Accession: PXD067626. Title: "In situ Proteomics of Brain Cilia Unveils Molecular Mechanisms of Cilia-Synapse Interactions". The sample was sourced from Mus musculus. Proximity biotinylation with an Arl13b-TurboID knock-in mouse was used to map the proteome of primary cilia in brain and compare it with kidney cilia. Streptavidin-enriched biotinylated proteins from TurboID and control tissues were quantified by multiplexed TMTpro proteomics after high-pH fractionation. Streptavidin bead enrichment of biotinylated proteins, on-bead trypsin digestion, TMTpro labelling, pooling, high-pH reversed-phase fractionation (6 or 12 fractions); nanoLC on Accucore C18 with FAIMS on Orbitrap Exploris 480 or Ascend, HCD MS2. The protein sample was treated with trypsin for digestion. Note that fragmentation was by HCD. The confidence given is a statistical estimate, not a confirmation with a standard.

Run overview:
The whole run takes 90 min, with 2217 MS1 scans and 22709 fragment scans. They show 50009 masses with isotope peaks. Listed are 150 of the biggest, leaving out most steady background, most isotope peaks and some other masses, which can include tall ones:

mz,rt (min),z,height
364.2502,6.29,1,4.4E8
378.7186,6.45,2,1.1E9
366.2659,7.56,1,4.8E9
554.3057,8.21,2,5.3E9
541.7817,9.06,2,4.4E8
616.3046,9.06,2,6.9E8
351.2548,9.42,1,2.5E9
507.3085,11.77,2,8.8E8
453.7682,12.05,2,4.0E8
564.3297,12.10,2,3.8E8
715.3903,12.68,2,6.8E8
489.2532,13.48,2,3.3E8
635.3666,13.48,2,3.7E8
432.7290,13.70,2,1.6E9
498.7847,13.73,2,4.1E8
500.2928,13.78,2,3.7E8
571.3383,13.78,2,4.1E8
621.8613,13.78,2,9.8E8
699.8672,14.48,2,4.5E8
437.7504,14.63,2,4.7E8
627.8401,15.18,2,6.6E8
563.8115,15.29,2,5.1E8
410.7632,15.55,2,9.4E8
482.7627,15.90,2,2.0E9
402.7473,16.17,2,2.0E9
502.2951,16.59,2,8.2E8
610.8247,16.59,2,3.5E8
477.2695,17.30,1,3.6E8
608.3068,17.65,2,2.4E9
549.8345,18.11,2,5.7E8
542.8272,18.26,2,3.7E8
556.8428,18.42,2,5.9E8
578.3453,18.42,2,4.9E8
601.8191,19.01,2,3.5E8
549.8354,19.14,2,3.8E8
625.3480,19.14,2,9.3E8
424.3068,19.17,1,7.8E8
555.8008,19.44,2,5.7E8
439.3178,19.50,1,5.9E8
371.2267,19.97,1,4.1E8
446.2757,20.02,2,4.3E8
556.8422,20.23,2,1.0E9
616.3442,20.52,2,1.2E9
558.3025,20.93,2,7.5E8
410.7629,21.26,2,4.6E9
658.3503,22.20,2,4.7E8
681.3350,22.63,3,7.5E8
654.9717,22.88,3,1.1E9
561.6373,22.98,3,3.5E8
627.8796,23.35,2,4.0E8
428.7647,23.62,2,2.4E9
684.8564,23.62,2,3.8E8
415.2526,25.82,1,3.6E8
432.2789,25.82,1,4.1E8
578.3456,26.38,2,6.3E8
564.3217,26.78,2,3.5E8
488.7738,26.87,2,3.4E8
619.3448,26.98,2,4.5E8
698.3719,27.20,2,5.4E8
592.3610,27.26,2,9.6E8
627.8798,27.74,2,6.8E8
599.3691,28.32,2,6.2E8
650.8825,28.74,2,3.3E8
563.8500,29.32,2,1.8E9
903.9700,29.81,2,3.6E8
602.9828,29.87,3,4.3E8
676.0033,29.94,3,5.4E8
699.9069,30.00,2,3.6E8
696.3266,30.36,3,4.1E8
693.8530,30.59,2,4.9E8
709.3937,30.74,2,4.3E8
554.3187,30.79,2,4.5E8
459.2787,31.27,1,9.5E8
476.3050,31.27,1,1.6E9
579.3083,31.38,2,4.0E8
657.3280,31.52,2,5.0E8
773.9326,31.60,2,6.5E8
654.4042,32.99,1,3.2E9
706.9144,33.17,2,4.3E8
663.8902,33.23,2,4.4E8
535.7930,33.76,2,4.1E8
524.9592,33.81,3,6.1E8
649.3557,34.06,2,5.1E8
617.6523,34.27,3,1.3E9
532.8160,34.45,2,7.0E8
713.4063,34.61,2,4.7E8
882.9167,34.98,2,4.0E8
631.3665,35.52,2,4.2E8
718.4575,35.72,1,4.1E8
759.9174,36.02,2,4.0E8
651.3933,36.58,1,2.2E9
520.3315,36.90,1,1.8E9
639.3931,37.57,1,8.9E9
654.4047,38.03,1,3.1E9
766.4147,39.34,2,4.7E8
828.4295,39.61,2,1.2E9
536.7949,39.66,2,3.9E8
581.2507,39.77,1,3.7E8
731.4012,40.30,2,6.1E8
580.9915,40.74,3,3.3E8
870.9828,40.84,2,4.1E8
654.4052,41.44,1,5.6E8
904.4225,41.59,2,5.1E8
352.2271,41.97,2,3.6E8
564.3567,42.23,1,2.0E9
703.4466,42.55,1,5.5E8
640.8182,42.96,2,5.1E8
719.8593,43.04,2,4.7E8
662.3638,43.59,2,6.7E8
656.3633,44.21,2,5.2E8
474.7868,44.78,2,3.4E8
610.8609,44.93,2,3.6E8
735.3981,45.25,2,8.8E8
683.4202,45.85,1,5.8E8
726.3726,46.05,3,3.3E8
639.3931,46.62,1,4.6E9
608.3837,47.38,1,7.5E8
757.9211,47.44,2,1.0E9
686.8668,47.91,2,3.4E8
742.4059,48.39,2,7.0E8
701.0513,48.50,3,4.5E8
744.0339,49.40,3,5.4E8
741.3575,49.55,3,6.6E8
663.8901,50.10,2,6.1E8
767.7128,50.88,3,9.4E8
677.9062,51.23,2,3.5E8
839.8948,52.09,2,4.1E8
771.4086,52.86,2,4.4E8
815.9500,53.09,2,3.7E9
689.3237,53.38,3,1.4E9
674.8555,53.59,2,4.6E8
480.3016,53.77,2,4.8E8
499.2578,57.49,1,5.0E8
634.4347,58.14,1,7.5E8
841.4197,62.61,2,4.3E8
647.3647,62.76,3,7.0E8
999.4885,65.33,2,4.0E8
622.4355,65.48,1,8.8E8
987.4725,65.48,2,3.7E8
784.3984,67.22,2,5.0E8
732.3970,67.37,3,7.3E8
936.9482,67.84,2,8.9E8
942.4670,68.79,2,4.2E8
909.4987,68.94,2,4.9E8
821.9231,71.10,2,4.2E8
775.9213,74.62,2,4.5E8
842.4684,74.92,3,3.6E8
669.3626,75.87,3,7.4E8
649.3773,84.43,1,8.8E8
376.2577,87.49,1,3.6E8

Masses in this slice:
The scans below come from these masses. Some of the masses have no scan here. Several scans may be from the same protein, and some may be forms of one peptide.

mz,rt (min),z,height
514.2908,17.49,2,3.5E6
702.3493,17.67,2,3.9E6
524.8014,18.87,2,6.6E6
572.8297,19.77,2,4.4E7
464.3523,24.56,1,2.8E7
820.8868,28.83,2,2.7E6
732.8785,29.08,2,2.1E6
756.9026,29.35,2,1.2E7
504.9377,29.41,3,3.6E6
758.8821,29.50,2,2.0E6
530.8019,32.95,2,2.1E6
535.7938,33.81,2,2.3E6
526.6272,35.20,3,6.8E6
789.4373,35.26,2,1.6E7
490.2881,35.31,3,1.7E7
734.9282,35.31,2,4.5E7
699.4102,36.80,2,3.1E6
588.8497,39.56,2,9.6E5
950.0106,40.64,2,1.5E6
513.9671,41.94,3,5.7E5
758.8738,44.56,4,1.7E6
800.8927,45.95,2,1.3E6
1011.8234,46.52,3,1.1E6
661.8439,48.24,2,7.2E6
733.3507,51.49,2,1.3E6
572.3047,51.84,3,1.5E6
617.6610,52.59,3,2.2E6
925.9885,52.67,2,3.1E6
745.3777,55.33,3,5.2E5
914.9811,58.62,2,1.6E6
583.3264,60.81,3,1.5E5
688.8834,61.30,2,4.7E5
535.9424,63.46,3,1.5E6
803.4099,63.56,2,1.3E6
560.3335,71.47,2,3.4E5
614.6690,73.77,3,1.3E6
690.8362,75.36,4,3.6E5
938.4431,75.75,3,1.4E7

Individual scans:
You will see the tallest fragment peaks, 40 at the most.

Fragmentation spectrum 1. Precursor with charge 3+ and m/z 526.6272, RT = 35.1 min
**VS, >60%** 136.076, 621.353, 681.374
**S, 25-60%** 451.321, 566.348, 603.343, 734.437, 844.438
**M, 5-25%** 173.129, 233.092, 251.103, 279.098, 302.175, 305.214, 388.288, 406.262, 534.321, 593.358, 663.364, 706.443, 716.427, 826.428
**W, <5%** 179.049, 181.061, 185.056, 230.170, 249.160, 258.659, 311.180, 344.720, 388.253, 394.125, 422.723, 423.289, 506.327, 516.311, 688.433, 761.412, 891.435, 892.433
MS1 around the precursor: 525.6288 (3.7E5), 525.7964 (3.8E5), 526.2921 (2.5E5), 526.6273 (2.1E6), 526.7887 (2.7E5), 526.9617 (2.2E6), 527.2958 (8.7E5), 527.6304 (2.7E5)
Peak identities:
- Y immonium, 136.076
- YD-CO internal, 251.103
- YD internal, 279.098
- tag ion, 305.214
- YDD internal, 394.125
- b1, 406.262
- y4++, 422.723
- y1, 451.321
- a2, 506.327
- b2-H2O, 516.311
- b2, 534.321
- y2, 566.348
- a3, 593.358
- b3-H2O, 603.343
- b3, 621.353
- y3-H2O, 663.364
- y3, 681.374
- a4, 706.443
- b4-H2O, 716.427
- b4, 734.437
- y4-H2O, 826.428
- y4, 844.438
Possible peptides: {"[TMTpro]-TQSIYDDK[TMTpro]": "almost certain, 99%"}
Source protein: Excitatory amino acid transporter 2 (Slc1a2, P43006)

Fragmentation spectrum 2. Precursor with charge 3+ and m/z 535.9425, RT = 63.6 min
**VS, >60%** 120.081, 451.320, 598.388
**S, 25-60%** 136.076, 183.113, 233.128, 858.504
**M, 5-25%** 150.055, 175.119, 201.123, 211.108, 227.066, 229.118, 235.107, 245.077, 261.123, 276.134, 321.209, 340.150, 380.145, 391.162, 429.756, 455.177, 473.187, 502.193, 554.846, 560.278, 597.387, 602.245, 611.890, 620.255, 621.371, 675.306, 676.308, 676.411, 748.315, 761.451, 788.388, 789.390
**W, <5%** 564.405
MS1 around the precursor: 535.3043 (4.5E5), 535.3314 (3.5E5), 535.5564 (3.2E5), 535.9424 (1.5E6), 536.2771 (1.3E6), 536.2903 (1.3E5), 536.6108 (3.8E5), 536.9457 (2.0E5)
Peak identities:
- F immonium, 120.081
- Y immonium, 136.076
- a2, 201.123
- b2-H2O, 211.108
- ED-H2O internal, 227.066
- b2, 229.118
- PY-CO internal, 233.128
- ED internal, 245.077
- PY internal, 261.123
- FQ internal, 276.134
- b3-H2O, 340.150
- DFQ internal, 391.162
- y4++, 429.756
- y1, 451.320
- b4-H2O, 455.177
- b4, 473.187
- y2, 598.388
- b5-H2O, 602.245
- b5, 620.255
- b6, 748.315
- y3, 761.451
- y4, 858.504
Possible peptides: {"EVEDFQPYFK[TMTpro]": "almost certain, 99%"}
Source protein: Peroxiredoxin-like 2A (Prxl2a, Q9CYH2)

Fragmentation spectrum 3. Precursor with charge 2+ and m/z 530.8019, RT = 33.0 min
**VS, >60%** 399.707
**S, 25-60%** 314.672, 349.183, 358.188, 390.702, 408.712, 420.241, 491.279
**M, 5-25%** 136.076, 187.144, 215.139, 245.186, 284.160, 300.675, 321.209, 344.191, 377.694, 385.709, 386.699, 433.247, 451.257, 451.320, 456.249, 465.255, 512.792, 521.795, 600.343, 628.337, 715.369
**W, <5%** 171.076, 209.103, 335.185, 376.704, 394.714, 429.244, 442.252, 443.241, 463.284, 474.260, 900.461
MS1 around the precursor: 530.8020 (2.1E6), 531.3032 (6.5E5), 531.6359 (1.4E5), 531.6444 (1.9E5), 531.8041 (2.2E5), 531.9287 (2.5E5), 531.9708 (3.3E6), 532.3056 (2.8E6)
Peak identities:
- TL-CO internal, 187.144
- AH internal, 209.103
- TL internal, 215.139
- y2, 245.186
- b4-H2O++, 349.183
- b4++, 358.188
- b5-H2O++, 399.707
- b5++, 408.712
- b1, 420.241
- b6-H2O++, 456.249
- a2, 463.284
- b6++, 465.255
- b2, 491.279
- precursor-H2O++, 521.795
- a3, 600.343
- b3, 628.337
- b4, 715.369
Possible peptides: {"[TMTpro]-DAHSTLL": "almost certain, 98%"}
Source protein: Protein NipSnap homolog 1 (Nipsnap1, O55125)

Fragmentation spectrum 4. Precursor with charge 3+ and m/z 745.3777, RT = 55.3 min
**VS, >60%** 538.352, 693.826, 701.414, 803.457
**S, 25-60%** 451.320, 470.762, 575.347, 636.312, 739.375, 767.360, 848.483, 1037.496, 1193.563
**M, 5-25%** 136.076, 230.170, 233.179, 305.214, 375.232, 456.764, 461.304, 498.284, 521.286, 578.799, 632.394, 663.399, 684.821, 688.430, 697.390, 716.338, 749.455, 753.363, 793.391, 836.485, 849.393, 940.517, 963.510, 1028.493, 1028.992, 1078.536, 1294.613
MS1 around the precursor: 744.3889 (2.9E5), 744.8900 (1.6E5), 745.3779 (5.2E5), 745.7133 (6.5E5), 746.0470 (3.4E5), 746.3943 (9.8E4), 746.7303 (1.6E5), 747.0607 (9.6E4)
Peak identities:
- Y immonium, 136.076
- tag ion, 305.214
- y1, 451.320
- b2, 461.304
- b6++, 470.762
- b7++, 521.286
- y2, 538.352
- b3, 575.347
- b8++, 578.799
- b9++, 636.312
- b10-H2O++, 684.821
- b4, 688.430
- b10++, 693.826
- y3, 701.414
- y9++, 716.338
- precursor-H2O+++, 739.375
- b11++, 767.360
- b5, 803.457
- y4, 848.483
- b6, 940.517
- y5, 963.510
- y6, 1078.536
- y7, 1193.563
- y8, 1294.613
Possible peptides: {"[TMTpro]-GVNLDHTDDDFYSK[TMTpro]": "almost certain, 99%"}
Source protein: G protein-coupled receptor kinase 5 (Grk5, Q8VEB1)

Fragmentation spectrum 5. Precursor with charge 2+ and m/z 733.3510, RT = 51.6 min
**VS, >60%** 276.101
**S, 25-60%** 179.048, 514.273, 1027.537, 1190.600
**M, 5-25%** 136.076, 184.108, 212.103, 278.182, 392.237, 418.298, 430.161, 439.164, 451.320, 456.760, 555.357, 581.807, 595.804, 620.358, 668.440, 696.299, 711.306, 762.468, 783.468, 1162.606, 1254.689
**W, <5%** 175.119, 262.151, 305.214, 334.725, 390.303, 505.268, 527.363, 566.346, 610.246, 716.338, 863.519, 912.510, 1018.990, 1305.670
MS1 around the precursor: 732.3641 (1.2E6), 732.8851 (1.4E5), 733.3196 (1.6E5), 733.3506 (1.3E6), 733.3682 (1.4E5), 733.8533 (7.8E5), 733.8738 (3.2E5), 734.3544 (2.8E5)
Peak identities:
- Y immonium, 136.076
- y1, 179.048
- y2, 276.101
- tag ion, 305.214
- a1, 390.303
- b4++, 392.237
- b1, 418.298
- y3, 439.164
- b5++, 456.760
- b6-H2O++, 505.268
- b6++, 514.273
- a2, 527.363
- b2, 555.357
- b7++, 595.804
- b3, 668.440
- b4, 783.468
- b5, 912.510
- b6, 1027.537
- a7, 1162.606
- b7, 1190.600
Possible peptides: {"[TMTpro]-LHLDEDYPC[Carbamidomethyl]": "almost certain, 99%"}
Source protein: Protein NipSnap homolog 1 (Nipsnap1, O55125)

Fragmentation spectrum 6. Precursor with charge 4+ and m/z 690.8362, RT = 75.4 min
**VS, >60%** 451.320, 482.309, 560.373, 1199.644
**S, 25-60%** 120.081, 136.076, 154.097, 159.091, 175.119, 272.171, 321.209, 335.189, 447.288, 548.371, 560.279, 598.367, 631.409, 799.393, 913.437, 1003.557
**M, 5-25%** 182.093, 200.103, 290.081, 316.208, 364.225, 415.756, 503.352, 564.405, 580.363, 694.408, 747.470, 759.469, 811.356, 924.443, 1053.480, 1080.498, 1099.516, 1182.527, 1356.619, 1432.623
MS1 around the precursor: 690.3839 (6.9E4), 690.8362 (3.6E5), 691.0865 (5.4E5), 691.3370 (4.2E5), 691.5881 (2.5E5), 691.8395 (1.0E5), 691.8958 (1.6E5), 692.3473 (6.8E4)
Peak identities:
- W immonium, 159.091
- y1, 175.119
- y2, 272.171
- b2, 447.288
- y4, 482.309
- b3, 560.373
- b4, 631.409
- b5, 759.469
- y7, 799.393
- y8, 913.437
- y9, 1099.516
- y11, 1356.619
Possible peptides: {"[TMTpro]-AALAQAADC[Carbamidomethyl]EVEQWNSDDPIPR": "almost certain, 99%"}
Source protein: Glyoxylate reductase/hydroxypyruvate reductase (Grhpr, Q91Z53)

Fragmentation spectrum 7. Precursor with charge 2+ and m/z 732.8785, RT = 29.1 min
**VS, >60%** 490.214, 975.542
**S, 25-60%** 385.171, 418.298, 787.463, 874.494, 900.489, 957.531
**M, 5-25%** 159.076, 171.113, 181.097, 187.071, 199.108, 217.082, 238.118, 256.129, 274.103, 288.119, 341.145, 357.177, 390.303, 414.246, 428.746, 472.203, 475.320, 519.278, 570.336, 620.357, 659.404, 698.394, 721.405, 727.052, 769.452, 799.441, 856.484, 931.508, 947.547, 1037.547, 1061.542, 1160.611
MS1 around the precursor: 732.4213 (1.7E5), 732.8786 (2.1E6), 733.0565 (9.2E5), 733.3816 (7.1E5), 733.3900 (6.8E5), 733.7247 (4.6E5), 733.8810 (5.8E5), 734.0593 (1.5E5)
Peak identities:
- TG internal, 159.076
- TP-CO internal, 171.113
- TP-H2O internal, 181.097
- GE internal, 187.071
- TP internal, 199.108
- y2-H2O, 217.082
- PTG-H2O internal, 238.118
- PTG internal, 256.129
- y3-H2O, 274.103
- TGE internal, 288.119
- TPTG internal, 357.177
- PTGE internal, 385.171
- a1, 390.303
- b1, 418.298
- y5-H2O, 472.203
- b2, 475.320
- y5, 490.214
- b4, 659.404
- b5-H2O, 769.452
- b5, 787.463
- b6-H2O, 856.484
- b6, 874.494
- a7, 947.547
- b7-H2O, 957.531
- b7, 975.542
Possible peptides: {"[TMTpro]-LGPSQSTPTGES": "almost certain, 99%"}
Source protein: Mitochondrial proton/calcium exchanger protein (Letm1, Q9Z2I0)

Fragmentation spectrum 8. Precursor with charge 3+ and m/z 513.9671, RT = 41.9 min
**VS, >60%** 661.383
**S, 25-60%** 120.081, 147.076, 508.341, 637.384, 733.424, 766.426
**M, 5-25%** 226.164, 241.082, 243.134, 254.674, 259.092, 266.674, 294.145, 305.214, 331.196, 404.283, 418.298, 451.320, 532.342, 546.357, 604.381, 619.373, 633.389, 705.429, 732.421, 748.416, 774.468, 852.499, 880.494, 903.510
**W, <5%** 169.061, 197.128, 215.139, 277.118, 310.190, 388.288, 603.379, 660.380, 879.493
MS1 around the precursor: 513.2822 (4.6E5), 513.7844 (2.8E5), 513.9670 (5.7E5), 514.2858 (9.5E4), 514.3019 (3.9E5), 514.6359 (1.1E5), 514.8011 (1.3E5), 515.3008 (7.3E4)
Peak identities:
- EI-CO internal, 215.139
- y1++, 226.164
- EE-H2O internal, 241.082
- EI internal, 243.134
- y2++, 254.674
- EE internal, 259.092
- tag ion, 305.214
- y3-H2O++, 310.190
- b1, 404.283
- y1, 451.320
- y2, 508.341
- b2, 532.342
- y3-H2O, 619.373
- a3, 633.389
- y3, 637.384
- b3, 661.383
- y4-H2O, 748.416
- y4, 766.426
- b4, 774.468
- b5, 903.510
Possible peptides: {"[TMTpro]-VQEIEEGK[TMTpro]": "almost certain, 99%"}
Source protein: Nesprin-1 (Syne1, Q6ZWR6)

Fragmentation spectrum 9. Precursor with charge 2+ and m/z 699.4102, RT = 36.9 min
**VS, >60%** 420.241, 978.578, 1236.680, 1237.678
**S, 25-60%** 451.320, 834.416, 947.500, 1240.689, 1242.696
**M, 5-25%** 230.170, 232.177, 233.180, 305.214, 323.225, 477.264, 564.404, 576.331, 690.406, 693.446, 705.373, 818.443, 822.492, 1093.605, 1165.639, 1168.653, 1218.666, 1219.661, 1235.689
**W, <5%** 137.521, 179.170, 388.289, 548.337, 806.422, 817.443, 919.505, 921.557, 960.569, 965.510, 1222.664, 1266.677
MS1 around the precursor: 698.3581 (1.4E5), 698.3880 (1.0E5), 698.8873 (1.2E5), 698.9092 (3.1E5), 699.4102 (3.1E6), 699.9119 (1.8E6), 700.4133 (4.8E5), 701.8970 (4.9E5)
Peak identities:
- tag ion, 305.214
- b1, 420.241
- y1, 451.320
- b2, 477.264
- a3, 548.337
- y2, 564.404
- b3, 576.331
- precursor-H2O++, 690.406
- y3, 693.446
- b4, 705.373
- a5, 806.422
- y4, 822.492
- b5, 834.416
- a6, 919.505
- y5, 921.557
- b6, 947.500
- y6-H2O, 960.569
- y6, 978.578
Possible peptides: {"[TMTpro]-DGVEEIK[TMTpro]": "almost certain, 99%"}
Source protein: Ribosomal protein S6 kinase alpha-2 (Rps6ka2, Q9WUT3) (or a close relative)

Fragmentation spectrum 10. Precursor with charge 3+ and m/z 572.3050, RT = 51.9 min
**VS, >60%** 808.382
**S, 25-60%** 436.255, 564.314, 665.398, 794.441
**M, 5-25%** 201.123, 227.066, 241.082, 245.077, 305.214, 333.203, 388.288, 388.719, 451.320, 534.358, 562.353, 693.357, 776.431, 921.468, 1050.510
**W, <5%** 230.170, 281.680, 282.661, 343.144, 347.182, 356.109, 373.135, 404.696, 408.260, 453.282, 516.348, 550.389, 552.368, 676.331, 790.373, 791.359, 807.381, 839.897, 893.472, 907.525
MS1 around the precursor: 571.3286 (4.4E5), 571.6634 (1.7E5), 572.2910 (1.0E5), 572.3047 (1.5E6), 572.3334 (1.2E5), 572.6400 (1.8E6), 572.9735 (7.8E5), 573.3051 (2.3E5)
Peak identities:
- ED-H2O internal, 227.066
- ED internal, 245.077
- tag ion, 305.214
- y3++, 333.203
- QED internal, 373.135
- y4-H2O++, 388.719
- a1, 408.260
- b1, 436.255
- y1, 451.320
- y2-H2O, 516.348
- y2, 534.358
- b2, 564.314
- y3, 665.398
- b3-NH3, 676.331
- b3, 693.357
- y4-H2O, 776.431
- b4-H2O, 790.373
- b4-NH3, 791.359
- y4, 794.441
- b4, 808.382
- a5, 893.472
- y5, 907.525
- b5, 921.468
- b6, 1050.510
Possible peptides: {"[TMTpro]-MQEDIEMT[Dehydrated]K[TMTpro]": "highly likely, 90%"}
Source protein: Excitatory amino acid transporter 2 (Slc1a2, P43006)

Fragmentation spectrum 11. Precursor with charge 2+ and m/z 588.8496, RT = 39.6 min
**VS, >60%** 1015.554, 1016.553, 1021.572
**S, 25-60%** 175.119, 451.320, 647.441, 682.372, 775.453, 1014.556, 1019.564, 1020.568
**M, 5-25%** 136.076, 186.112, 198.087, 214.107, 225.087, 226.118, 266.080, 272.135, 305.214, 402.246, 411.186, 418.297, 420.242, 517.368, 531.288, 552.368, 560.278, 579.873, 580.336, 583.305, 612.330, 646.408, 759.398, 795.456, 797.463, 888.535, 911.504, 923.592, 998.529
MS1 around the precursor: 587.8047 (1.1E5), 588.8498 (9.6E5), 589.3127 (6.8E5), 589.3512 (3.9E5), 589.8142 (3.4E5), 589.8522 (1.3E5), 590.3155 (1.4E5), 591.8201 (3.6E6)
Peak identities:
- y1, 175.119
- y2-NH3, 272.135
- tag ion, 305.214
- y3, 402.246
- b1, 418.297
- b2, 517.368
- y4, 531.288
- precursor-NH3++, 580.336
- b3, 646.408
- y6, 759.398
- b4, 775.453
- b5, 888.535
Possible peptides: {"[TMTpro]-IVEEINR": "highly likely, 85%", "[TMTpro]-LVEEINR": "less likely, 10%"}
Source protein: Fermitin family homolog 3 (Fermt3, Q8K1B8) (or a close relative)

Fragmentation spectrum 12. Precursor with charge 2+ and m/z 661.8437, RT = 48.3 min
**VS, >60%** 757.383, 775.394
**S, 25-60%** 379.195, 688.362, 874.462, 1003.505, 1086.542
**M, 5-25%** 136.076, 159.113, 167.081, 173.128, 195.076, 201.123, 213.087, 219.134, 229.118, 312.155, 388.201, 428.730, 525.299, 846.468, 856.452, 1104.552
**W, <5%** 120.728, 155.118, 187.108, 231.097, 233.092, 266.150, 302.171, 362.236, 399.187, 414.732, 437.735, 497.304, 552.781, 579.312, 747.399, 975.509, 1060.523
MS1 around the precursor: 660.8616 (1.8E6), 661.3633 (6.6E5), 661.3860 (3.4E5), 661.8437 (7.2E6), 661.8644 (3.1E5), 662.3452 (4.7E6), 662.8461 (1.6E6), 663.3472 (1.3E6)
Peak identities:
- Y immonium, 136.076
- SV-CO internal, 159.113
- SV internal, 187.108
- y2-H2O, 201.123
- ET-H2O internal, 213.087
- y2, 219.134
- VE internal, 229.118
- ET internal, 231.097
- y3-H2O, 302.171
- b1, 362.236
- a2, 497.304
- b2, 525.299
- b3, 688.362
- a4, 747.399
- b4-H2O, 757.383
- b4, 775.394
- a5, 846.468
- b5-H2O, 856.452
- b5, 874.462
- a6, 975.509
- b6, 1003.505
- b7-H2O, 1086.542
- b7, 1104.552
Possible peptides: {"[TMTpro]-GYYSVETVT": "almost certain, 99%"}
Source protein: Serine/threonine-protein phosphatase 2A catalytic subunit beta isoform (Ppp2cb, P62715) (or a close relative)

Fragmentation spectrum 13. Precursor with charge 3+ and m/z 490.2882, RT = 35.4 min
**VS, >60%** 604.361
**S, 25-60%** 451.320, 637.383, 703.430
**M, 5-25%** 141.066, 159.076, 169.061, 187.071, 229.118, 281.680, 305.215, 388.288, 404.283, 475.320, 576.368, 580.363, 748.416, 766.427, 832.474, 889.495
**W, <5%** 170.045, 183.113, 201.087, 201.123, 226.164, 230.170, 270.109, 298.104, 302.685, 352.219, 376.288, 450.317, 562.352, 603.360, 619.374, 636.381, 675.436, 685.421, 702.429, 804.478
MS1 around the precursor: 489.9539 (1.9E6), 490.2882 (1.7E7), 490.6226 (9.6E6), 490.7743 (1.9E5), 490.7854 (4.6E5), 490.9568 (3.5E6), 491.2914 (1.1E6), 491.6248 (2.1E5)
Peak identities:
- EG-CO internal, 159.076
- EG-H2O internal, 169.061
- EG internal, 187.071
- AE internal, 201.087
- EV-CO internal, 201.123
- y1++, 226.164
- EV internal, 229.118
- y2-H2O++, 281.680
- tag ion, 305.215
- a1, 376.288
- b1, 404.283
- y1, 451.320
- b2, 475.320
- y2-H2O, 562.352
- a3, 576.368
- y2, 580.363
- b3, 604.361
- y3-H2O, 619.374
- y3, 637.383
- a4, 675.436
- b4-H2O, 685.421
- b4, 703.430
- y4-H2O, 748.416
- y4, 766.427
- a5, 804.478
- b5, 832.474
- b6, 889.495
Possible peptides: {"[TMTpro]-VAEVEGEK[TMTpro]": "almost certain, 99%"}
Source protein: Mitochondrial proton/calcium exchanger protein (Letm1, Q9Z2I0)

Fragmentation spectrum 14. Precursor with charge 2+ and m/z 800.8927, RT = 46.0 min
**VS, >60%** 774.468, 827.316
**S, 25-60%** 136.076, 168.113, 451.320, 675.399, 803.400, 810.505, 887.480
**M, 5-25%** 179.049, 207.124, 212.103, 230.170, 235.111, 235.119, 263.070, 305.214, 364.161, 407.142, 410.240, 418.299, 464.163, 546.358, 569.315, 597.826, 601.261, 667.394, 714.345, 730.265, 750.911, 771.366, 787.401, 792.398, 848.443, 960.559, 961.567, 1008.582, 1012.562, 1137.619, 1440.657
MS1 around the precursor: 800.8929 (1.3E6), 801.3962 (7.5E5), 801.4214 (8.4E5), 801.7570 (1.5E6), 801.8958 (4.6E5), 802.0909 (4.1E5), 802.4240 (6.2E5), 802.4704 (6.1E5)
Peak identities:
- y1, 179.049
- PH-CO internal, 207.124
- PH internal, 235.119
- tag ion, 305.214
- PHE internal, 364.161
- y3, 407.142
- b1, 418.299
- y4, 464.163
- b2, 546.358
- b7++, 569.315
- b8++, 597.826
- b3, 675.399
- y6, 730.265
- b4, 774.468
- y7, 827.316
- b6, 1008.582
- b7, 1137.619
Possible peptides: {"[TMTpro]-LQEVPHEGPMC[Carbamidomethyl]": "almost certain, 99%"}
Source protein: Serine/threonine-protein phosphatase 2A catalytic subunit beta isoform (Ppp2cb, P62715) (or a close relative)

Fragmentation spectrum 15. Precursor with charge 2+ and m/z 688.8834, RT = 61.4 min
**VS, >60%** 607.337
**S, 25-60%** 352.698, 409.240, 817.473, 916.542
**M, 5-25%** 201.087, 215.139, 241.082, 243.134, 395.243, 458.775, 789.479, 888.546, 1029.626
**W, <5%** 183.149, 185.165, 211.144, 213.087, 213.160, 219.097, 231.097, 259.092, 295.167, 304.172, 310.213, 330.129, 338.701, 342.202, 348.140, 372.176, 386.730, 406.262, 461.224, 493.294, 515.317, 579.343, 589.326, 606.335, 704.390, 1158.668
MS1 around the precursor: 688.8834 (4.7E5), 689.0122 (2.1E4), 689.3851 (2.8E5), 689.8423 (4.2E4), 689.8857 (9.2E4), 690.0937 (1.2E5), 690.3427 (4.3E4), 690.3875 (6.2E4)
Peak identities:
- PL-CO internal, 183.149
- LV-CO internal, 185.165
- y2-H2O, 201.087
- PL internal, 211.144
- LV internal, 213.160
- LE-CO internal, 215.139
- y2, 219.097
- EE-CO internal, 231.097
- EE-H2O internal, 241.082
- LE internal, 243.134
- EE internal, 259.092
- PLV internal, 310.213
- y3-H2O, 330.129
- VLE internal, 342.202
- y3, 348.140
- LEE internal, 372.176
- b1, 406.262
- y4, 461.224
- b2, 493.294
- a3, 579.343
- b3-H2O, 589.326
- b3, 607.337
- b4, 704.390
- a5, 789.479
- b5, 817.473
- a6, 888.546
- b6, 916.542
- b7, 1029.626
- b8, 1158.668
Possible peptides: {"[TMTpro]-TSNPLVLEEA": "almost certain, 99%"}
Source protein: ATP-binding cassette sub-family F member 3 (Abcf3, Q8K268)

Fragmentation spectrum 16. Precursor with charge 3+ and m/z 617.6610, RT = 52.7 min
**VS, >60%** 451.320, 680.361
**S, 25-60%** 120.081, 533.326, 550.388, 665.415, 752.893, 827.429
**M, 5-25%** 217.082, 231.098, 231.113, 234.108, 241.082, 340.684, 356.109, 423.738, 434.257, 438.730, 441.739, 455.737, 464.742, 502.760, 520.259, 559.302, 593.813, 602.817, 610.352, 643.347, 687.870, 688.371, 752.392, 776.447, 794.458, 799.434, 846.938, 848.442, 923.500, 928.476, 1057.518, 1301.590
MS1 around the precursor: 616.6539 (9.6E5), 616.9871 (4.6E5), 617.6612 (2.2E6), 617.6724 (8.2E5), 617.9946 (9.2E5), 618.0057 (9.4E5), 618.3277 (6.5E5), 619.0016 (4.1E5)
Peak identities:
- F immonium, 120.081
- TE internal, 231.098
- b1, 434.257
- y1, 451.320
- b2, 533.326
- y2, 550.388
- y3, 665.415
- b3, 680.361
- y4-H2O, 776.447
- y4, 794.458
- a4, 799.434
- b4, 827.429
- y5, 923.500
- b5, 928.476
- b6, 1057.518
- b8, 1301.590
Possible peptides: {"[TMTpro]-EVM[Oxidation]FTEEDVK[TMTpro]": "almost certain, 99%"}
Source protein: Ribosomal protein S6 kinase alpha-2 (Rps6ka2, Q9WUT3) (or a close relative)

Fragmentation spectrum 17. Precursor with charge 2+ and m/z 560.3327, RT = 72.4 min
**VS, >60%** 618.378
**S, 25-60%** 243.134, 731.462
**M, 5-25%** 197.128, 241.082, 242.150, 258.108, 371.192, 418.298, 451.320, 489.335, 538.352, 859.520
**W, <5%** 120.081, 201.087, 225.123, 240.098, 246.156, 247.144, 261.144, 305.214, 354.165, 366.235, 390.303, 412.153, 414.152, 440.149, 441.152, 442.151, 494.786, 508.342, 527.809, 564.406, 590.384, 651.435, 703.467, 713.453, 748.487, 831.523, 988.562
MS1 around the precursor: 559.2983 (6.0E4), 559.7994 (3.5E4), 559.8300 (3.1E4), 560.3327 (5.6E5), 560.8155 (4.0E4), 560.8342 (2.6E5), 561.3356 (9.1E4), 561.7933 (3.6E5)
Peak identities:
- AE internal, 201.087
- QE-H2O internal, 240.098
- IQ internal, 242.150
- y2-H2O, 243.134
- QE internal, 258.108
- y2, 261.144
- tag ion, 305.214
- y3-H2O, 371.192
- a1, 390.303
- b1, 418.298
- b2, 489.335
- a3, 590.384
- b3, 618.378
- a4, 703.467
- b4-H2O, 713.453
- b4, 731.462
- a5, 831.523
- b5, 859.520
- b6, 988.562
Possible peptides: {"[TMTpro]-LAEIQEL": "about even, 50%", "[TMTpro]-LAELQEL": "about even, 50%"}
Source protein: Nesprin-1 (Syne1, Q6ZWR6) (or a close relative)

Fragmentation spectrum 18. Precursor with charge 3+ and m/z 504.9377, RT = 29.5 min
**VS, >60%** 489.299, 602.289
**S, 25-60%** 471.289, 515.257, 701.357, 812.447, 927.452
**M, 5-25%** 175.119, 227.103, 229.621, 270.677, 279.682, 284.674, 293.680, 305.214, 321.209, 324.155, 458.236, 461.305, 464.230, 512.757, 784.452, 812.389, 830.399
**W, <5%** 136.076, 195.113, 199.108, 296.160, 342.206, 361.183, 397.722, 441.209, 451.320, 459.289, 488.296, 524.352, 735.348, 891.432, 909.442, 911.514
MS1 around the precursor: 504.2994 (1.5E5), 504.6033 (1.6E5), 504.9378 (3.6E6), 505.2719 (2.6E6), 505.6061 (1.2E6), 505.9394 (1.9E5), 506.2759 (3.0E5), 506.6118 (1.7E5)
Peak identities:
- y1, 175.119
- PP internal, 195.113
- PE-CO internal, 199.108
- PE internal, 227.103
- y4++, 229.621
- tag ion, 305.214
- PPE internal, 324.155
- y3, 361.183
- y4-NH3, 441.209
- y4, 458.236
- a2, 461.305
- y9++, 464.230
- b2-H2O, 471.289
- b2, 489.299
- y10++, 512.757
- y5, 515.257
- y6, 602.289
- y7, 701.357
- a5, 784.452
- y8-H2O, 812.389
- b5, 812.447
- y8, 830.399
- y9-H2O, 909.442
- b6, 911.514
- y9, 927.452
Possible peptides: {"[TMTpro]-PSPPEVSGPADR": "almost certain, 99%"}
Source protein: Tyrosine-protein phosphatase non-receptor type substrate 1 (Sirpa, P97797)

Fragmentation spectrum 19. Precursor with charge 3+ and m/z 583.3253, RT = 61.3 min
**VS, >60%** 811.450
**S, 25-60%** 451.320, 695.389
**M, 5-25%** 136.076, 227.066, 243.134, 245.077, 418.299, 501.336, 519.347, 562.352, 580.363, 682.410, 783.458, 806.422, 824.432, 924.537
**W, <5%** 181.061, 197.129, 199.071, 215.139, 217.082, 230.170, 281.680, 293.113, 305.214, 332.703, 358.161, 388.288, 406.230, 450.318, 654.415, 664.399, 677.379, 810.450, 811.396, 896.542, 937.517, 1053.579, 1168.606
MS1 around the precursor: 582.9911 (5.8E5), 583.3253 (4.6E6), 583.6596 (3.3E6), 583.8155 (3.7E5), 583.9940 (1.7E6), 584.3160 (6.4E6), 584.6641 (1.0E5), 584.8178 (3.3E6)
Peak identities:
- Y immonium, 136.076
- EI-CO internal, 215.139
- ED-CO internal, 217.082
- ED-H2O internal, 227.066
- EI internal, 243.134
- ED internal, 245.077
- y2-H2O++, 281.680
- YE internal, 293.113
- tag ion, 305.214
- IED internal, 358.161
- b1, 418.299
- y1, 451.320
- b2-H2O, 501.336
- b2, 519.347
- y2-H2O, 562.352
- y2, 580.363
- a3, 654.415
- b3-H2O, 664.399
- y3-H2O, 677.379
- b3, 682.410
- y3, 695.389
- a4, 783.458
- y4-H2O, 806.422
- b4, 811.450
- y4, 824.432
- a5, 896.542
- b5, 924.537
- y5, 937.517
- b6, 1053.579
- b7, 1168.606
Possible peptides: {"[TMTpro]-LTYEIEDEK[TMTpro]": "almost certain, 99%"}
Source protein: Desmoplakin (Dsp, E9Q557)

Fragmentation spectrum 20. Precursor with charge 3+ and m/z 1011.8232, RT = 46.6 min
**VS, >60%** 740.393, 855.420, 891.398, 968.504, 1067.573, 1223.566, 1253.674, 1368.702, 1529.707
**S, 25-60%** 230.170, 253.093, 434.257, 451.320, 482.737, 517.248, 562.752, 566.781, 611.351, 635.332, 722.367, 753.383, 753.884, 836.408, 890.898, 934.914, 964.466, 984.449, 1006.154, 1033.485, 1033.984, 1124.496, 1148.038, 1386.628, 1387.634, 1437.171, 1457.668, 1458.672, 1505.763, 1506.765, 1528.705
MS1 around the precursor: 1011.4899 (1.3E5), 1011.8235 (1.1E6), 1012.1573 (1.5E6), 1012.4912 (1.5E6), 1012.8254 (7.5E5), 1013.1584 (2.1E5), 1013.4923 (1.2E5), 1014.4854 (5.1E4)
Peak identities:
- HN[Deamidated] internal, 253.093
- b1, 434.257
- y1, 451.320
- y2, 611.351
- b3, 635.332
- b4, 722.367
- y3, 740.393
- y10++, 753.383
- y10++ M+1, 753.884
- b5, 836.408
- y4, 855.420
- b13++, 890.898
- b13++ M+1, 891.398
- b6, 964.466
- y5, 968.504
- precursor-NH3+++, 1006.154
- b16++, 1033.485
- b16++ M+1, 1033.984
- y6, 1067.573
- b7, 1124.496
- y17-NH3++, 1148.038
- b8, 1223.566
- y8, 1253.674
- y9, 1368.702
- b9, 1386.628
- b9 M+1, 1387.634
- b10, 1457.668
- b10 M+1, 1458.672
- y10, 1505.763
- y10 M+1, 1506.765
- b11, 1528.705
- b11 M+1, 1529.707
Possible peptides: {"[TMTpro]-ESNSNQC[Carbamidomethyl]VYAAHN[Deamidated]SVVIDEC[Carbamidomethyl]K[TMTpro]": "almost certain, 99%"}
Source protein: Excitatory amino acid transporter 2 (Slc1a2, P43006)

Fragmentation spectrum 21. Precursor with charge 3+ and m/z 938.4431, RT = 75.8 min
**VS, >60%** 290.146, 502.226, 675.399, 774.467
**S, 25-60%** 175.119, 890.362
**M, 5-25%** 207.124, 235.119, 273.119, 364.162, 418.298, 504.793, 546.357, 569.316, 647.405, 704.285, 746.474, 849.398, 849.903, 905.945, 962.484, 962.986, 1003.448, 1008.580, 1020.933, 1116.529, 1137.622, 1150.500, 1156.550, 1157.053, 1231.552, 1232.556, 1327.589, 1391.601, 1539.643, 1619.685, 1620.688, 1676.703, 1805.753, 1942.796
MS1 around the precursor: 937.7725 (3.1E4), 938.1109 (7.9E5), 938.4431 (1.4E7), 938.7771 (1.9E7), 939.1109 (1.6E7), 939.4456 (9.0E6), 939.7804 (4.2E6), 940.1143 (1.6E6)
Compared with scan 14, this peptide measures about 1212.54 Da heavier. The peaks in common include that scan's b1, b2, b3, b4, b6, b7 and b7++. Moved by the same mass: scan 14's y1 to 1391.601 (y11 here), y3 to 1619.685 (y13 here), y4 to 1676.703 (y14 here), y6 to 1942.796 (y16 here).
Peak identities:
- y1, 175.119
- PH-CO internal, 207.124
- PH internal, 235.119
- y2-NH3, 273.119
- y2, 290.146
- PHE internal, 364.162
- b1, 418.298
- y4, 502.226
- b6++, 504.793
- b2, 546.357
- b7++, 569.316
- a3, 647.405
- b3, 675.399
- y6, 704.285
- a4, 746.474
- b4, 774.467
- b12++, 849.398
- b12++ M+1, 849.903
- y7, 890.362
- b13++, 905.945
- b14++, 962.484
- b14++ M+1, 962.986
- y8, 1003.448
- b6, 1008.580
- y9, 1116.529
- b7, 1137.622
- b17++, 1156.550
- b17++ M+1, 1157.053
- y10, 1231.552
- y10 M+1, 1232.556
- y11, 1391.601
- y13, 1619.685
- y13 M+1, 1620.688
- y14, 1676.703
- y15, 1805.753
- y16, 1942.796
Possible peptides: {"[TMTpro]-LQEVPHEGPMC[Carbamidomethyl]DLLWSDPDDR": "almost certain, 99%"}
Source protein: Serine/threonine-protein phosphatase 2A catalytic subunit beta isoform (Ppp2cb, P62715) (or a close relative)

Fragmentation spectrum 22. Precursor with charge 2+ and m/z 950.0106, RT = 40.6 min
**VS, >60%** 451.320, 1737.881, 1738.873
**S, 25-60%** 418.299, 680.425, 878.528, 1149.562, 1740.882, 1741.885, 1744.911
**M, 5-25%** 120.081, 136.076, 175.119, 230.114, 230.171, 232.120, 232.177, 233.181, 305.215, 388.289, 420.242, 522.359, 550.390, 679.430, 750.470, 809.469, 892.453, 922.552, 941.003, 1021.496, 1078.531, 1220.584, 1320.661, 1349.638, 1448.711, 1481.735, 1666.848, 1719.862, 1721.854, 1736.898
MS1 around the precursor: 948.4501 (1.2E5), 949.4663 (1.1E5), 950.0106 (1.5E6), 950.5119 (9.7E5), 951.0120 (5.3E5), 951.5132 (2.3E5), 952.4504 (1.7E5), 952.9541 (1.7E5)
Peak identities:
- tag ion, 305.215
- b1, 418.299
- y1, 451.320
- y2, 550.390
- y3, 679.430
- y4, 750.470
- y6, 878.528
- b5, 892.453
- precursor-H2O++, 941.003
- b6, 1021.496
- b7, 1078.531
- b8, 1149.562
- b9, 1220.584
- b10, 1349.638
- b11, 1448.711
- y11, 1481.735
Possible peptides: {"[TMTpro]-LGC[Carbamidomethyl]QEEGAAEVK[TMTpro]": "almost certain, 99%"}
Source protein: G protein-coupled receptor kinase 5 (Grk5, Q8VEB1)

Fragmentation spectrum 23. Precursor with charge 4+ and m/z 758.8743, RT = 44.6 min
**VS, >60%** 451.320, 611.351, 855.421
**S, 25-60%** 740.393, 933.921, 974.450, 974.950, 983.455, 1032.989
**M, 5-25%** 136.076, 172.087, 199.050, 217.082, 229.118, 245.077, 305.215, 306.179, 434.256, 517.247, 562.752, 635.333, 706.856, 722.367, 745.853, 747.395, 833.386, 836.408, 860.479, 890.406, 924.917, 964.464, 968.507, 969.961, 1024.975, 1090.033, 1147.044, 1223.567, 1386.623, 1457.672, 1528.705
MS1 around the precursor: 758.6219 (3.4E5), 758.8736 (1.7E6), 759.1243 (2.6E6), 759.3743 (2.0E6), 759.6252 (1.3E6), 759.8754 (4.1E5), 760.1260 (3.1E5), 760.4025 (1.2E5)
Compared with scan 20, this peptide measures about 0.98 Da lighter. The peaks in common include that scan's b9, b10, b11, y1, y2, y3, y4 and y5. Moved by the same mass, divided by the ion's charge: scan 20's b13++ to 890.406, b16++ to 1032.989.
Peak identities:
- Y immonium, 136.076
- DE-CO internal, 217.082
- ID internal, 229.118
- DE internal, 245.077
- tag ion, 305.215
- y2++, 306.179
- b1, 434.256
- y1, 451.320
- y2, 611.351
- b3, 635.333
- b4, 722.367
- y3, 740.393
- b12++, 833.386
- b5, 836.408
- y4, 855.421
- b13++, 890.406
- b14-H2O++, 924.917
- b14++, 933.921
- b6, 964.464
- y5, 968.507
- b15-H2O++, 974.450
- b15-NH3++, 974.950
- b15++, 983.455
- b16++, 1032.989
- y16-H2O++, 1090.033
- b18++, 1147.044
- b8, 1223.567
- b9, 1386.623
- b10, 1457.672
- b11, 1528.705
Possible peptides: {"[TMTpro]-ESNSNQC[Carbamidomethyl]VYAAHNSVVIDEC[Carbamidomethyl]K[TMTpro]": "almost certain, 99%"}
Source protein: Excitatory amino acid transporter 2 (Slc1a2, P43006)

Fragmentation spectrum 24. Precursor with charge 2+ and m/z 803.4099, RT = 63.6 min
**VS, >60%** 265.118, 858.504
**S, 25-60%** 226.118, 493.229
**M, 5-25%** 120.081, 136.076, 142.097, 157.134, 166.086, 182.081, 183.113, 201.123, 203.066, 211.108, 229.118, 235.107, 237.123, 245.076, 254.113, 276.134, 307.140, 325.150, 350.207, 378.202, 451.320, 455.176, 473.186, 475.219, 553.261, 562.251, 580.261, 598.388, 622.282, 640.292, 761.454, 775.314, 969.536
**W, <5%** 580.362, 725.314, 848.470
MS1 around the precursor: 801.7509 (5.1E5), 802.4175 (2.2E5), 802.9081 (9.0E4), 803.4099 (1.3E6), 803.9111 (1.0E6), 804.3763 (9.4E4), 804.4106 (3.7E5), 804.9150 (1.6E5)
The same neutral mass as scan 2, in a different charge state and at about the same time. The peaks in common include scan 2's b2, b4, y1, y2, y3 and y4.
Peak identities:
- F immonium, 120.081
- Y immonium, 136.076
- a2, 201.123
- b2-H2O, 211.108
- b2, 229.118
- y1, 451.320
- b4-H2O, 455.176
- b4, 473.186
- y2, 598.388
- y3, 761.454
- y4, 858.504
- y5-NH3, 969.536
Possible peptides: {"EVEDFQPYFK[TMTpro]": "almost certain, 99%"}
Source protein: Peroxiredoxin-like 2A (Prxl2a, Q9CYH2)

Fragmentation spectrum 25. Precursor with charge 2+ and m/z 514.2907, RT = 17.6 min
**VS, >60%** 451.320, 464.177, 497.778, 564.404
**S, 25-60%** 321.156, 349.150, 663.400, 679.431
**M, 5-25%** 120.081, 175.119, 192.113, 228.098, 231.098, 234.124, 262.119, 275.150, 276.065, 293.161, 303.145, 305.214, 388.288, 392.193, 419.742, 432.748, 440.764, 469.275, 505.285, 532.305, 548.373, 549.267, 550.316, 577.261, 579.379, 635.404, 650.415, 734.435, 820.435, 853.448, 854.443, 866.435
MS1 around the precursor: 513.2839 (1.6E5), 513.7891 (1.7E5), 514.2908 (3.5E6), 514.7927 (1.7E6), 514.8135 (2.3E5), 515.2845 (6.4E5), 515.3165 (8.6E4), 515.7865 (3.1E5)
Peak identities:
- F immonium, 120.081
- a3, 234.124
- b3, 262.119
- tag ion, 305.214
- a4, 321.156
- b4, 349.150
- y1, 451.320
- b5, 464.177
- precursor-H2O++, 505.285
- a6, 549.267
- y2, 564.404
- b6, 577.261
- y3, 679.431
Possible peptides: {"GFGSDLK[TMTpro]": "more likely than not, 75%", "none of these": "less likely, 25%"}
Source protein: Tyrosine-protein kinase Fer (Fer, P70451), if the peptide is right

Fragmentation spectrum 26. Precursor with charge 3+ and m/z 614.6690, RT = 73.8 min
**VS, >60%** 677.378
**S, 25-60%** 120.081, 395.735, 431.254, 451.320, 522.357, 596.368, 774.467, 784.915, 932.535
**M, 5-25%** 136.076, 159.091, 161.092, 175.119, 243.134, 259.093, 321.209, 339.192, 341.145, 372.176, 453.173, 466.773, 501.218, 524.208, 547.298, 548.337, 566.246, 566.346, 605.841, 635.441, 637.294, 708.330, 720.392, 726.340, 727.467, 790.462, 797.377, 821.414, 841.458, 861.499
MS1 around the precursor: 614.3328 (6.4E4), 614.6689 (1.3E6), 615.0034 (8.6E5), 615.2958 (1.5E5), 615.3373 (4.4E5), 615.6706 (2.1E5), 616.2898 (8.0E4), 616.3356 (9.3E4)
Peak identities:
- y2, 161.092
- GEHE internal, 453.173
- b3, 548.337
- b4, 677.378
- y7-H2O, 708.330
- b12++, 720.392
- y7, 726.340
- b13++, 784.915
- b5, 790.462
- y8, 797.377
- b14++, 841.458
- b6, 861.499
- b7, 932.535
Possible peptides: {"[TMTpro]-TAAELAAIAGEHELAA": "almost certain, 99%"}
Source protein: Gem-associated protein 5 (Gemin5, Q8BX17)

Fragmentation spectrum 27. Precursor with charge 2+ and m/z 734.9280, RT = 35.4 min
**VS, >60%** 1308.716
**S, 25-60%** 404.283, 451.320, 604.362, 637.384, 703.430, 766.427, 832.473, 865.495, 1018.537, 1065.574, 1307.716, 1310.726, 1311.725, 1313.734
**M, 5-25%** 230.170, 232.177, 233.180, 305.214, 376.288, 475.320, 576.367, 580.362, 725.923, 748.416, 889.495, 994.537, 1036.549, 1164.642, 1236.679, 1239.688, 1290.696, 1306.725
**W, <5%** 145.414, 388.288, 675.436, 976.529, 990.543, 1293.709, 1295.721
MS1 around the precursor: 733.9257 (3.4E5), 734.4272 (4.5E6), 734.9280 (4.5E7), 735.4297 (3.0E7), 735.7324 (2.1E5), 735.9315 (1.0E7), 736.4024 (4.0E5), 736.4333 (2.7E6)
Same neutral mass as scan 13, in a different charge state and at about the same time. Recurring here: scan 13's b3, b4, b5, b6, y1, y2, y3 and y4.
Peak identities:
- tag ion, 305.214
- a1, 376.288
- b1, 404.283
- y1, 451.320
- b2, 475.320
- a3, 576.367
- y2, 580.362
- b3, 604.362
- y3, 637.384
- a4, 675.436
- b4, 703.430
- precursor-H2O++, 725.923
- y4-H2O, 748.416
- y4, 766.427
- b5, 832.473
- y5, 865.495
- b6, 889.495
- y6-H2O, 976.529
- a7, 990.543
- y6, 994.537
- b7, 1018.537
- y7, 1065.574
Possible peptides: {"[TMTpro]-VAEVEGEK[TMTpro]": "almost certain, 99%"}
Source protein: Mitochondrial proton/calcium exchanger protein (Letm1, Q9Z2I0)

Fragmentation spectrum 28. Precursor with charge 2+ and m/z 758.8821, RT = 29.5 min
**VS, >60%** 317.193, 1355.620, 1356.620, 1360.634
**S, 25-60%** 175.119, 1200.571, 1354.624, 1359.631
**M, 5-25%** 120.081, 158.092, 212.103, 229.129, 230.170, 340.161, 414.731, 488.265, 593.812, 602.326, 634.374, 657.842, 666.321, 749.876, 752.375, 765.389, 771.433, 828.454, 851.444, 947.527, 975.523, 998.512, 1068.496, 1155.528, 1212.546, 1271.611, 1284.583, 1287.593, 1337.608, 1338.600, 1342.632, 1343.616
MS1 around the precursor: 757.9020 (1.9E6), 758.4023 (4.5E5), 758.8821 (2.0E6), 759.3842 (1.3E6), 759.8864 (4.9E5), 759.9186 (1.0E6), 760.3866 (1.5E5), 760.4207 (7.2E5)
Peak identities:
- F immonium, 120.081
- y1-NH3, 158.092
- y1, 175.119
- y2-NH3, 229.129
- y3, 317.193
- y6, 666.321
- precursor-H2O++, 749.876
- b5, 752.375
- y7, 765.389
- b6, 851.444
- b7, 998.512
- y10, 1068.496
- y11, 1155.528
- b9, 1200.571
- b10, 1271.611
Possible peptides: {"[TMTpro]-GSSSEVFSDAAR": "almost certain, 99%"}
Source protein: Rho GTPase-activating protein 21 (Arhgap21, Q6DFV3)

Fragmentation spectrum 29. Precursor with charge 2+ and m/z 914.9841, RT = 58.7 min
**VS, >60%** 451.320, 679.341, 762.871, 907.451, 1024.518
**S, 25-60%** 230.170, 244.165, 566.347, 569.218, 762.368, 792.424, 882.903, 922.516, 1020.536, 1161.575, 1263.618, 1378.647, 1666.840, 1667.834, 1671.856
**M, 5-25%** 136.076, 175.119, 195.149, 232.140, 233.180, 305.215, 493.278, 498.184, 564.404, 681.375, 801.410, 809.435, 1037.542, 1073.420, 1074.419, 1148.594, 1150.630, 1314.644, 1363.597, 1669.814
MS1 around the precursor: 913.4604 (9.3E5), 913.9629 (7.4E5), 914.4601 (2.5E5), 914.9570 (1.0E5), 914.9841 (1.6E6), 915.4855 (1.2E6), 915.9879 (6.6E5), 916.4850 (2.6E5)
Peak identities:
- tag ion, 305.215
- y1, 451.320
- b2, 493.278
- y2, 566.347
- b4, 679.341
- y3, 681.375
- b5, 792.424
- y4, 809.435
- b6, 907.451
- y5, 922.516
- b7, 1020.536
- y6, 1037.542
- b8, 1148.594
- y7, 1150.630
- b9, 1263.618
- b10, 1378.647
Possible peptides: {"[TMTpro]-GMADIDIQDDK[TMTpro]": "almost certain, 99%"}
Source protein: Rho GTPase-activating protein 21 (Arhgap21, Q6DFV3)

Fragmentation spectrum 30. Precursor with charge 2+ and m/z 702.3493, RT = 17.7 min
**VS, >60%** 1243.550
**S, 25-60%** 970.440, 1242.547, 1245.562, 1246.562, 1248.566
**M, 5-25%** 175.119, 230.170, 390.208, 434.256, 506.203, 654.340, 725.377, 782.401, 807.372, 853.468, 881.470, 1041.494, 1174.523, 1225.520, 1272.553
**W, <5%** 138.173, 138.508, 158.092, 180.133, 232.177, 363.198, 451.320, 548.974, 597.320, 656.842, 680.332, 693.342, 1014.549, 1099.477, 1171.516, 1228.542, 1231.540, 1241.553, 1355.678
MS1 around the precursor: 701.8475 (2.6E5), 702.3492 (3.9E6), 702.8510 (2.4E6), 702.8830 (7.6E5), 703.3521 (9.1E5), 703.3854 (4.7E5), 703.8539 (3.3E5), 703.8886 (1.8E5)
Peak identities:
- y1-NH3, 158.092
- y1, 175.119
- y3, 363.198
- b1, 434.256
- y4-NH3, 506.203
- b2, 597.320
- b3, 654.340
- precursor-H2O++, 693.342
- b4, 725.377
- b5, 782.401
- y8, 807.372
- a6, 853.468
- b6, 881.470
- y9, 970.440
- b7, 1041.494
Possible peptides: {"[TMTpro]-EYGAGVC[Carbamidomethyl]STR": "almost certain, 99%"}
Source protein: Serine palmitoyltransferase 2 (Sptlc2, P97363)

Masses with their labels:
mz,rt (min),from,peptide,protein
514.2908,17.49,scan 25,GFGSDLK[TMTpro] (uncertain),"Fer, if the peptide is right"
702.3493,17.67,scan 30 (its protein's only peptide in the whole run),[TMTpro]-EYGAGVC[Carbamidomethyl]STR,Sptlc2 (rests on one peptide)
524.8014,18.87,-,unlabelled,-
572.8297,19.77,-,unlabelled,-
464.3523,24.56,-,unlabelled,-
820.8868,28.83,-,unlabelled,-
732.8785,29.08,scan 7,[TMTpro]-LGPSQSTPTGES,Letm1
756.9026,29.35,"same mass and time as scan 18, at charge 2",[TMTpro]-PSPPEVSGPADR,Sirpa
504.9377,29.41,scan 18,[TMTpro]-PSPPEVSGPADR,Sirpa
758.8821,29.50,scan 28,[TMTpro]-GSSSEVFSDAAR,Arhgap21
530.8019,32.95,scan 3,[TMTpro]-DAHSTLL,Nipsnap1
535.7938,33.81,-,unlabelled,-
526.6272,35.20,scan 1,[TMTpro]-TQSIYDDK[TMTpro],Slc1a2
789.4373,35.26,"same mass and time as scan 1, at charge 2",[TMTpro]-TQSIYDDK[TMTpro],Slc1a2
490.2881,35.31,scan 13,[TMTpro]-VAEVEGEK[TMTpro],Letm1
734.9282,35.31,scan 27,[TMTpro]-VAEVEGEK[TMTpro],Letm1
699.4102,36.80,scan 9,[TMTpro]-DGVEEIK[TMTpro],Rps6ka2 (or a close relative)
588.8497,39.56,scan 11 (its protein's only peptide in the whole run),[TMTpro]-IVEEINR,Fermt3 (or a close relative) (rests on one peptide)
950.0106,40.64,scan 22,[TMTpro]-LGC[Carbamidomethyl]QEEGAAEVK[TMTpro],Grk5
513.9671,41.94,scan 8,[TMTpro]-VQEIEEGK[TMTpro],Syne1
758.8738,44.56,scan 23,[TMTpro]-ESNSNQC[Carbamidomethyl]VYAAHNSVVIDEC[Carbamidomethyl]K[TMTpro],Slc1a2
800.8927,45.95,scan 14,[TMTpro]-LQEVPHEGPMC[Carbamidomethyl],Ppp2cb (or a close relative)
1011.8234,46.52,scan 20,[TMTpro]-ESNSNQC[Carbamidomethyl]VYAAHN[Deamidated]SVVIDEC[Carbamidomethyl]K[TMTpro],Slc1a2
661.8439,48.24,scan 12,[TMTpro]-GYYSVETVT,Ppp2cb (or a close relative)
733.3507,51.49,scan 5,[TMTpro]-LHLDEDYPC[Carbamidomethyl],Nipsnap1
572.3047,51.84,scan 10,[TMTpro]-MQEDIEMT[Dehydrated]K[TMTpro],Slc1a2
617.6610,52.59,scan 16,[TMTpro]-EVM[Oxidation]FTEEDVK[TMTpro],Rps6ka2 (or a close relative)
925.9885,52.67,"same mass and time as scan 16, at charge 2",[TMTpro]-EVM[Oxidation]FTEEDVK[TMTpro],Rps6ka2 (or a close relative)
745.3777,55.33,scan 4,[TMTpro]-GVNLDHTDDDFYSK[TMTpro],Grk5
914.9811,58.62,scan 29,[TMTpro]-GMADIDIQDDK[TMTpro],Arhgap21
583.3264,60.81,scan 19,[TMTpro]-LTYEIEDEK[TMTpro],Dsp
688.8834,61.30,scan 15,[TMTpro]-TSNPLVLEEA,Abcf3
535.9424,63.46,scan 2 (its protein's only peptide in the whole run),EVEDFQPYFK[TMTpro],Prxl2a (rests on one peptide)
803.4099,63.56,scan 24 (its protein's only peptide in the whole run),EVEDFQPYFK[TMTpro],Prxl2a (rests on one peptide)
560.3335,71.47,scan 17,[TMTpro]-LAEIQEL (I or L uncertain),Syne1 (or a close relative)
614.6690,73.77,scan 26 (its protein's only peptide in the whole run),[TMTpro]-TAAELAAIAGEHELAA,Gemin5 (rests on one peptide)
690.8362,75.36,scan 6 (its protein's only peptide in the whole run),[TMTpro]-AALAQAADC[Carbamidomethyl]EVEQWNSDDPIPR,Grhpr (rests on one peptide)
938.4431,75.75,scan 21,[TMTpro]-LQEVPHEGPMC[Carbamidomethyl]DLLWSDPDDR,Ppp2cb (or a close relative)

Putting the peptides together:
- Scans 1, 10, 20 and 23: 3 peptides of Excitatory amino acid transporter 2 (Slc1a2, P43006). These scans cover residues 509-525 and 529-549 of its 572 residues.
- Scans 3 and 5: 2 peptides of Protein NipSnap homolog 1 (Nipsnap1, O55125). These scans cover residues 57-63 and 98-106 of its 284 residues.
- Scans 4 and 22: 2 peptides of G protein-coupled receptor kinase 5 (Grk5, Q8VEB1). These scans cover residues 432-443 and 488-501 of its 590 residues.
- Scans 7, 13 and 27: 2 peptides of Mitochondrial proton/calcium exchanger protein (Letm1, Q9Z2I0). These scans cover residues 451-458 and 634-645 of its 738 residues.
- Scans 8 and 17: 2 peptides of Nesprin-1 (Syne1, Q6ZWR6). These scans cover residues 4965-4971 and 5415-5422 of its 8799 residues. 1 of the peptides could also come from a close relative.
- Scans 9 and 16: 2 peptides of Ribosomal protein S6 kinase alpha-2 (Rps6ka2, Q9WUT3). These scans cover residues 153-162 and 307-313 of its 733 residues. Each could also come from a close relative.
- Scans 12, 14 and 21: 3 peptides of Serine/threonine-protein phosphatase 2A catalytic subunit beta isoform (Ppp2cb, P62715). These scans cover residues 90-98 and 186-206 of its 309 residues. Each could also come from a close relative.
- Scans 28 and 29: 2 peptides of Rho GTPase-activating protein 21 (Arhgap21, Q6DFV3). These scans cover residues 917-928 and 1196-1206 of its 1945 residues.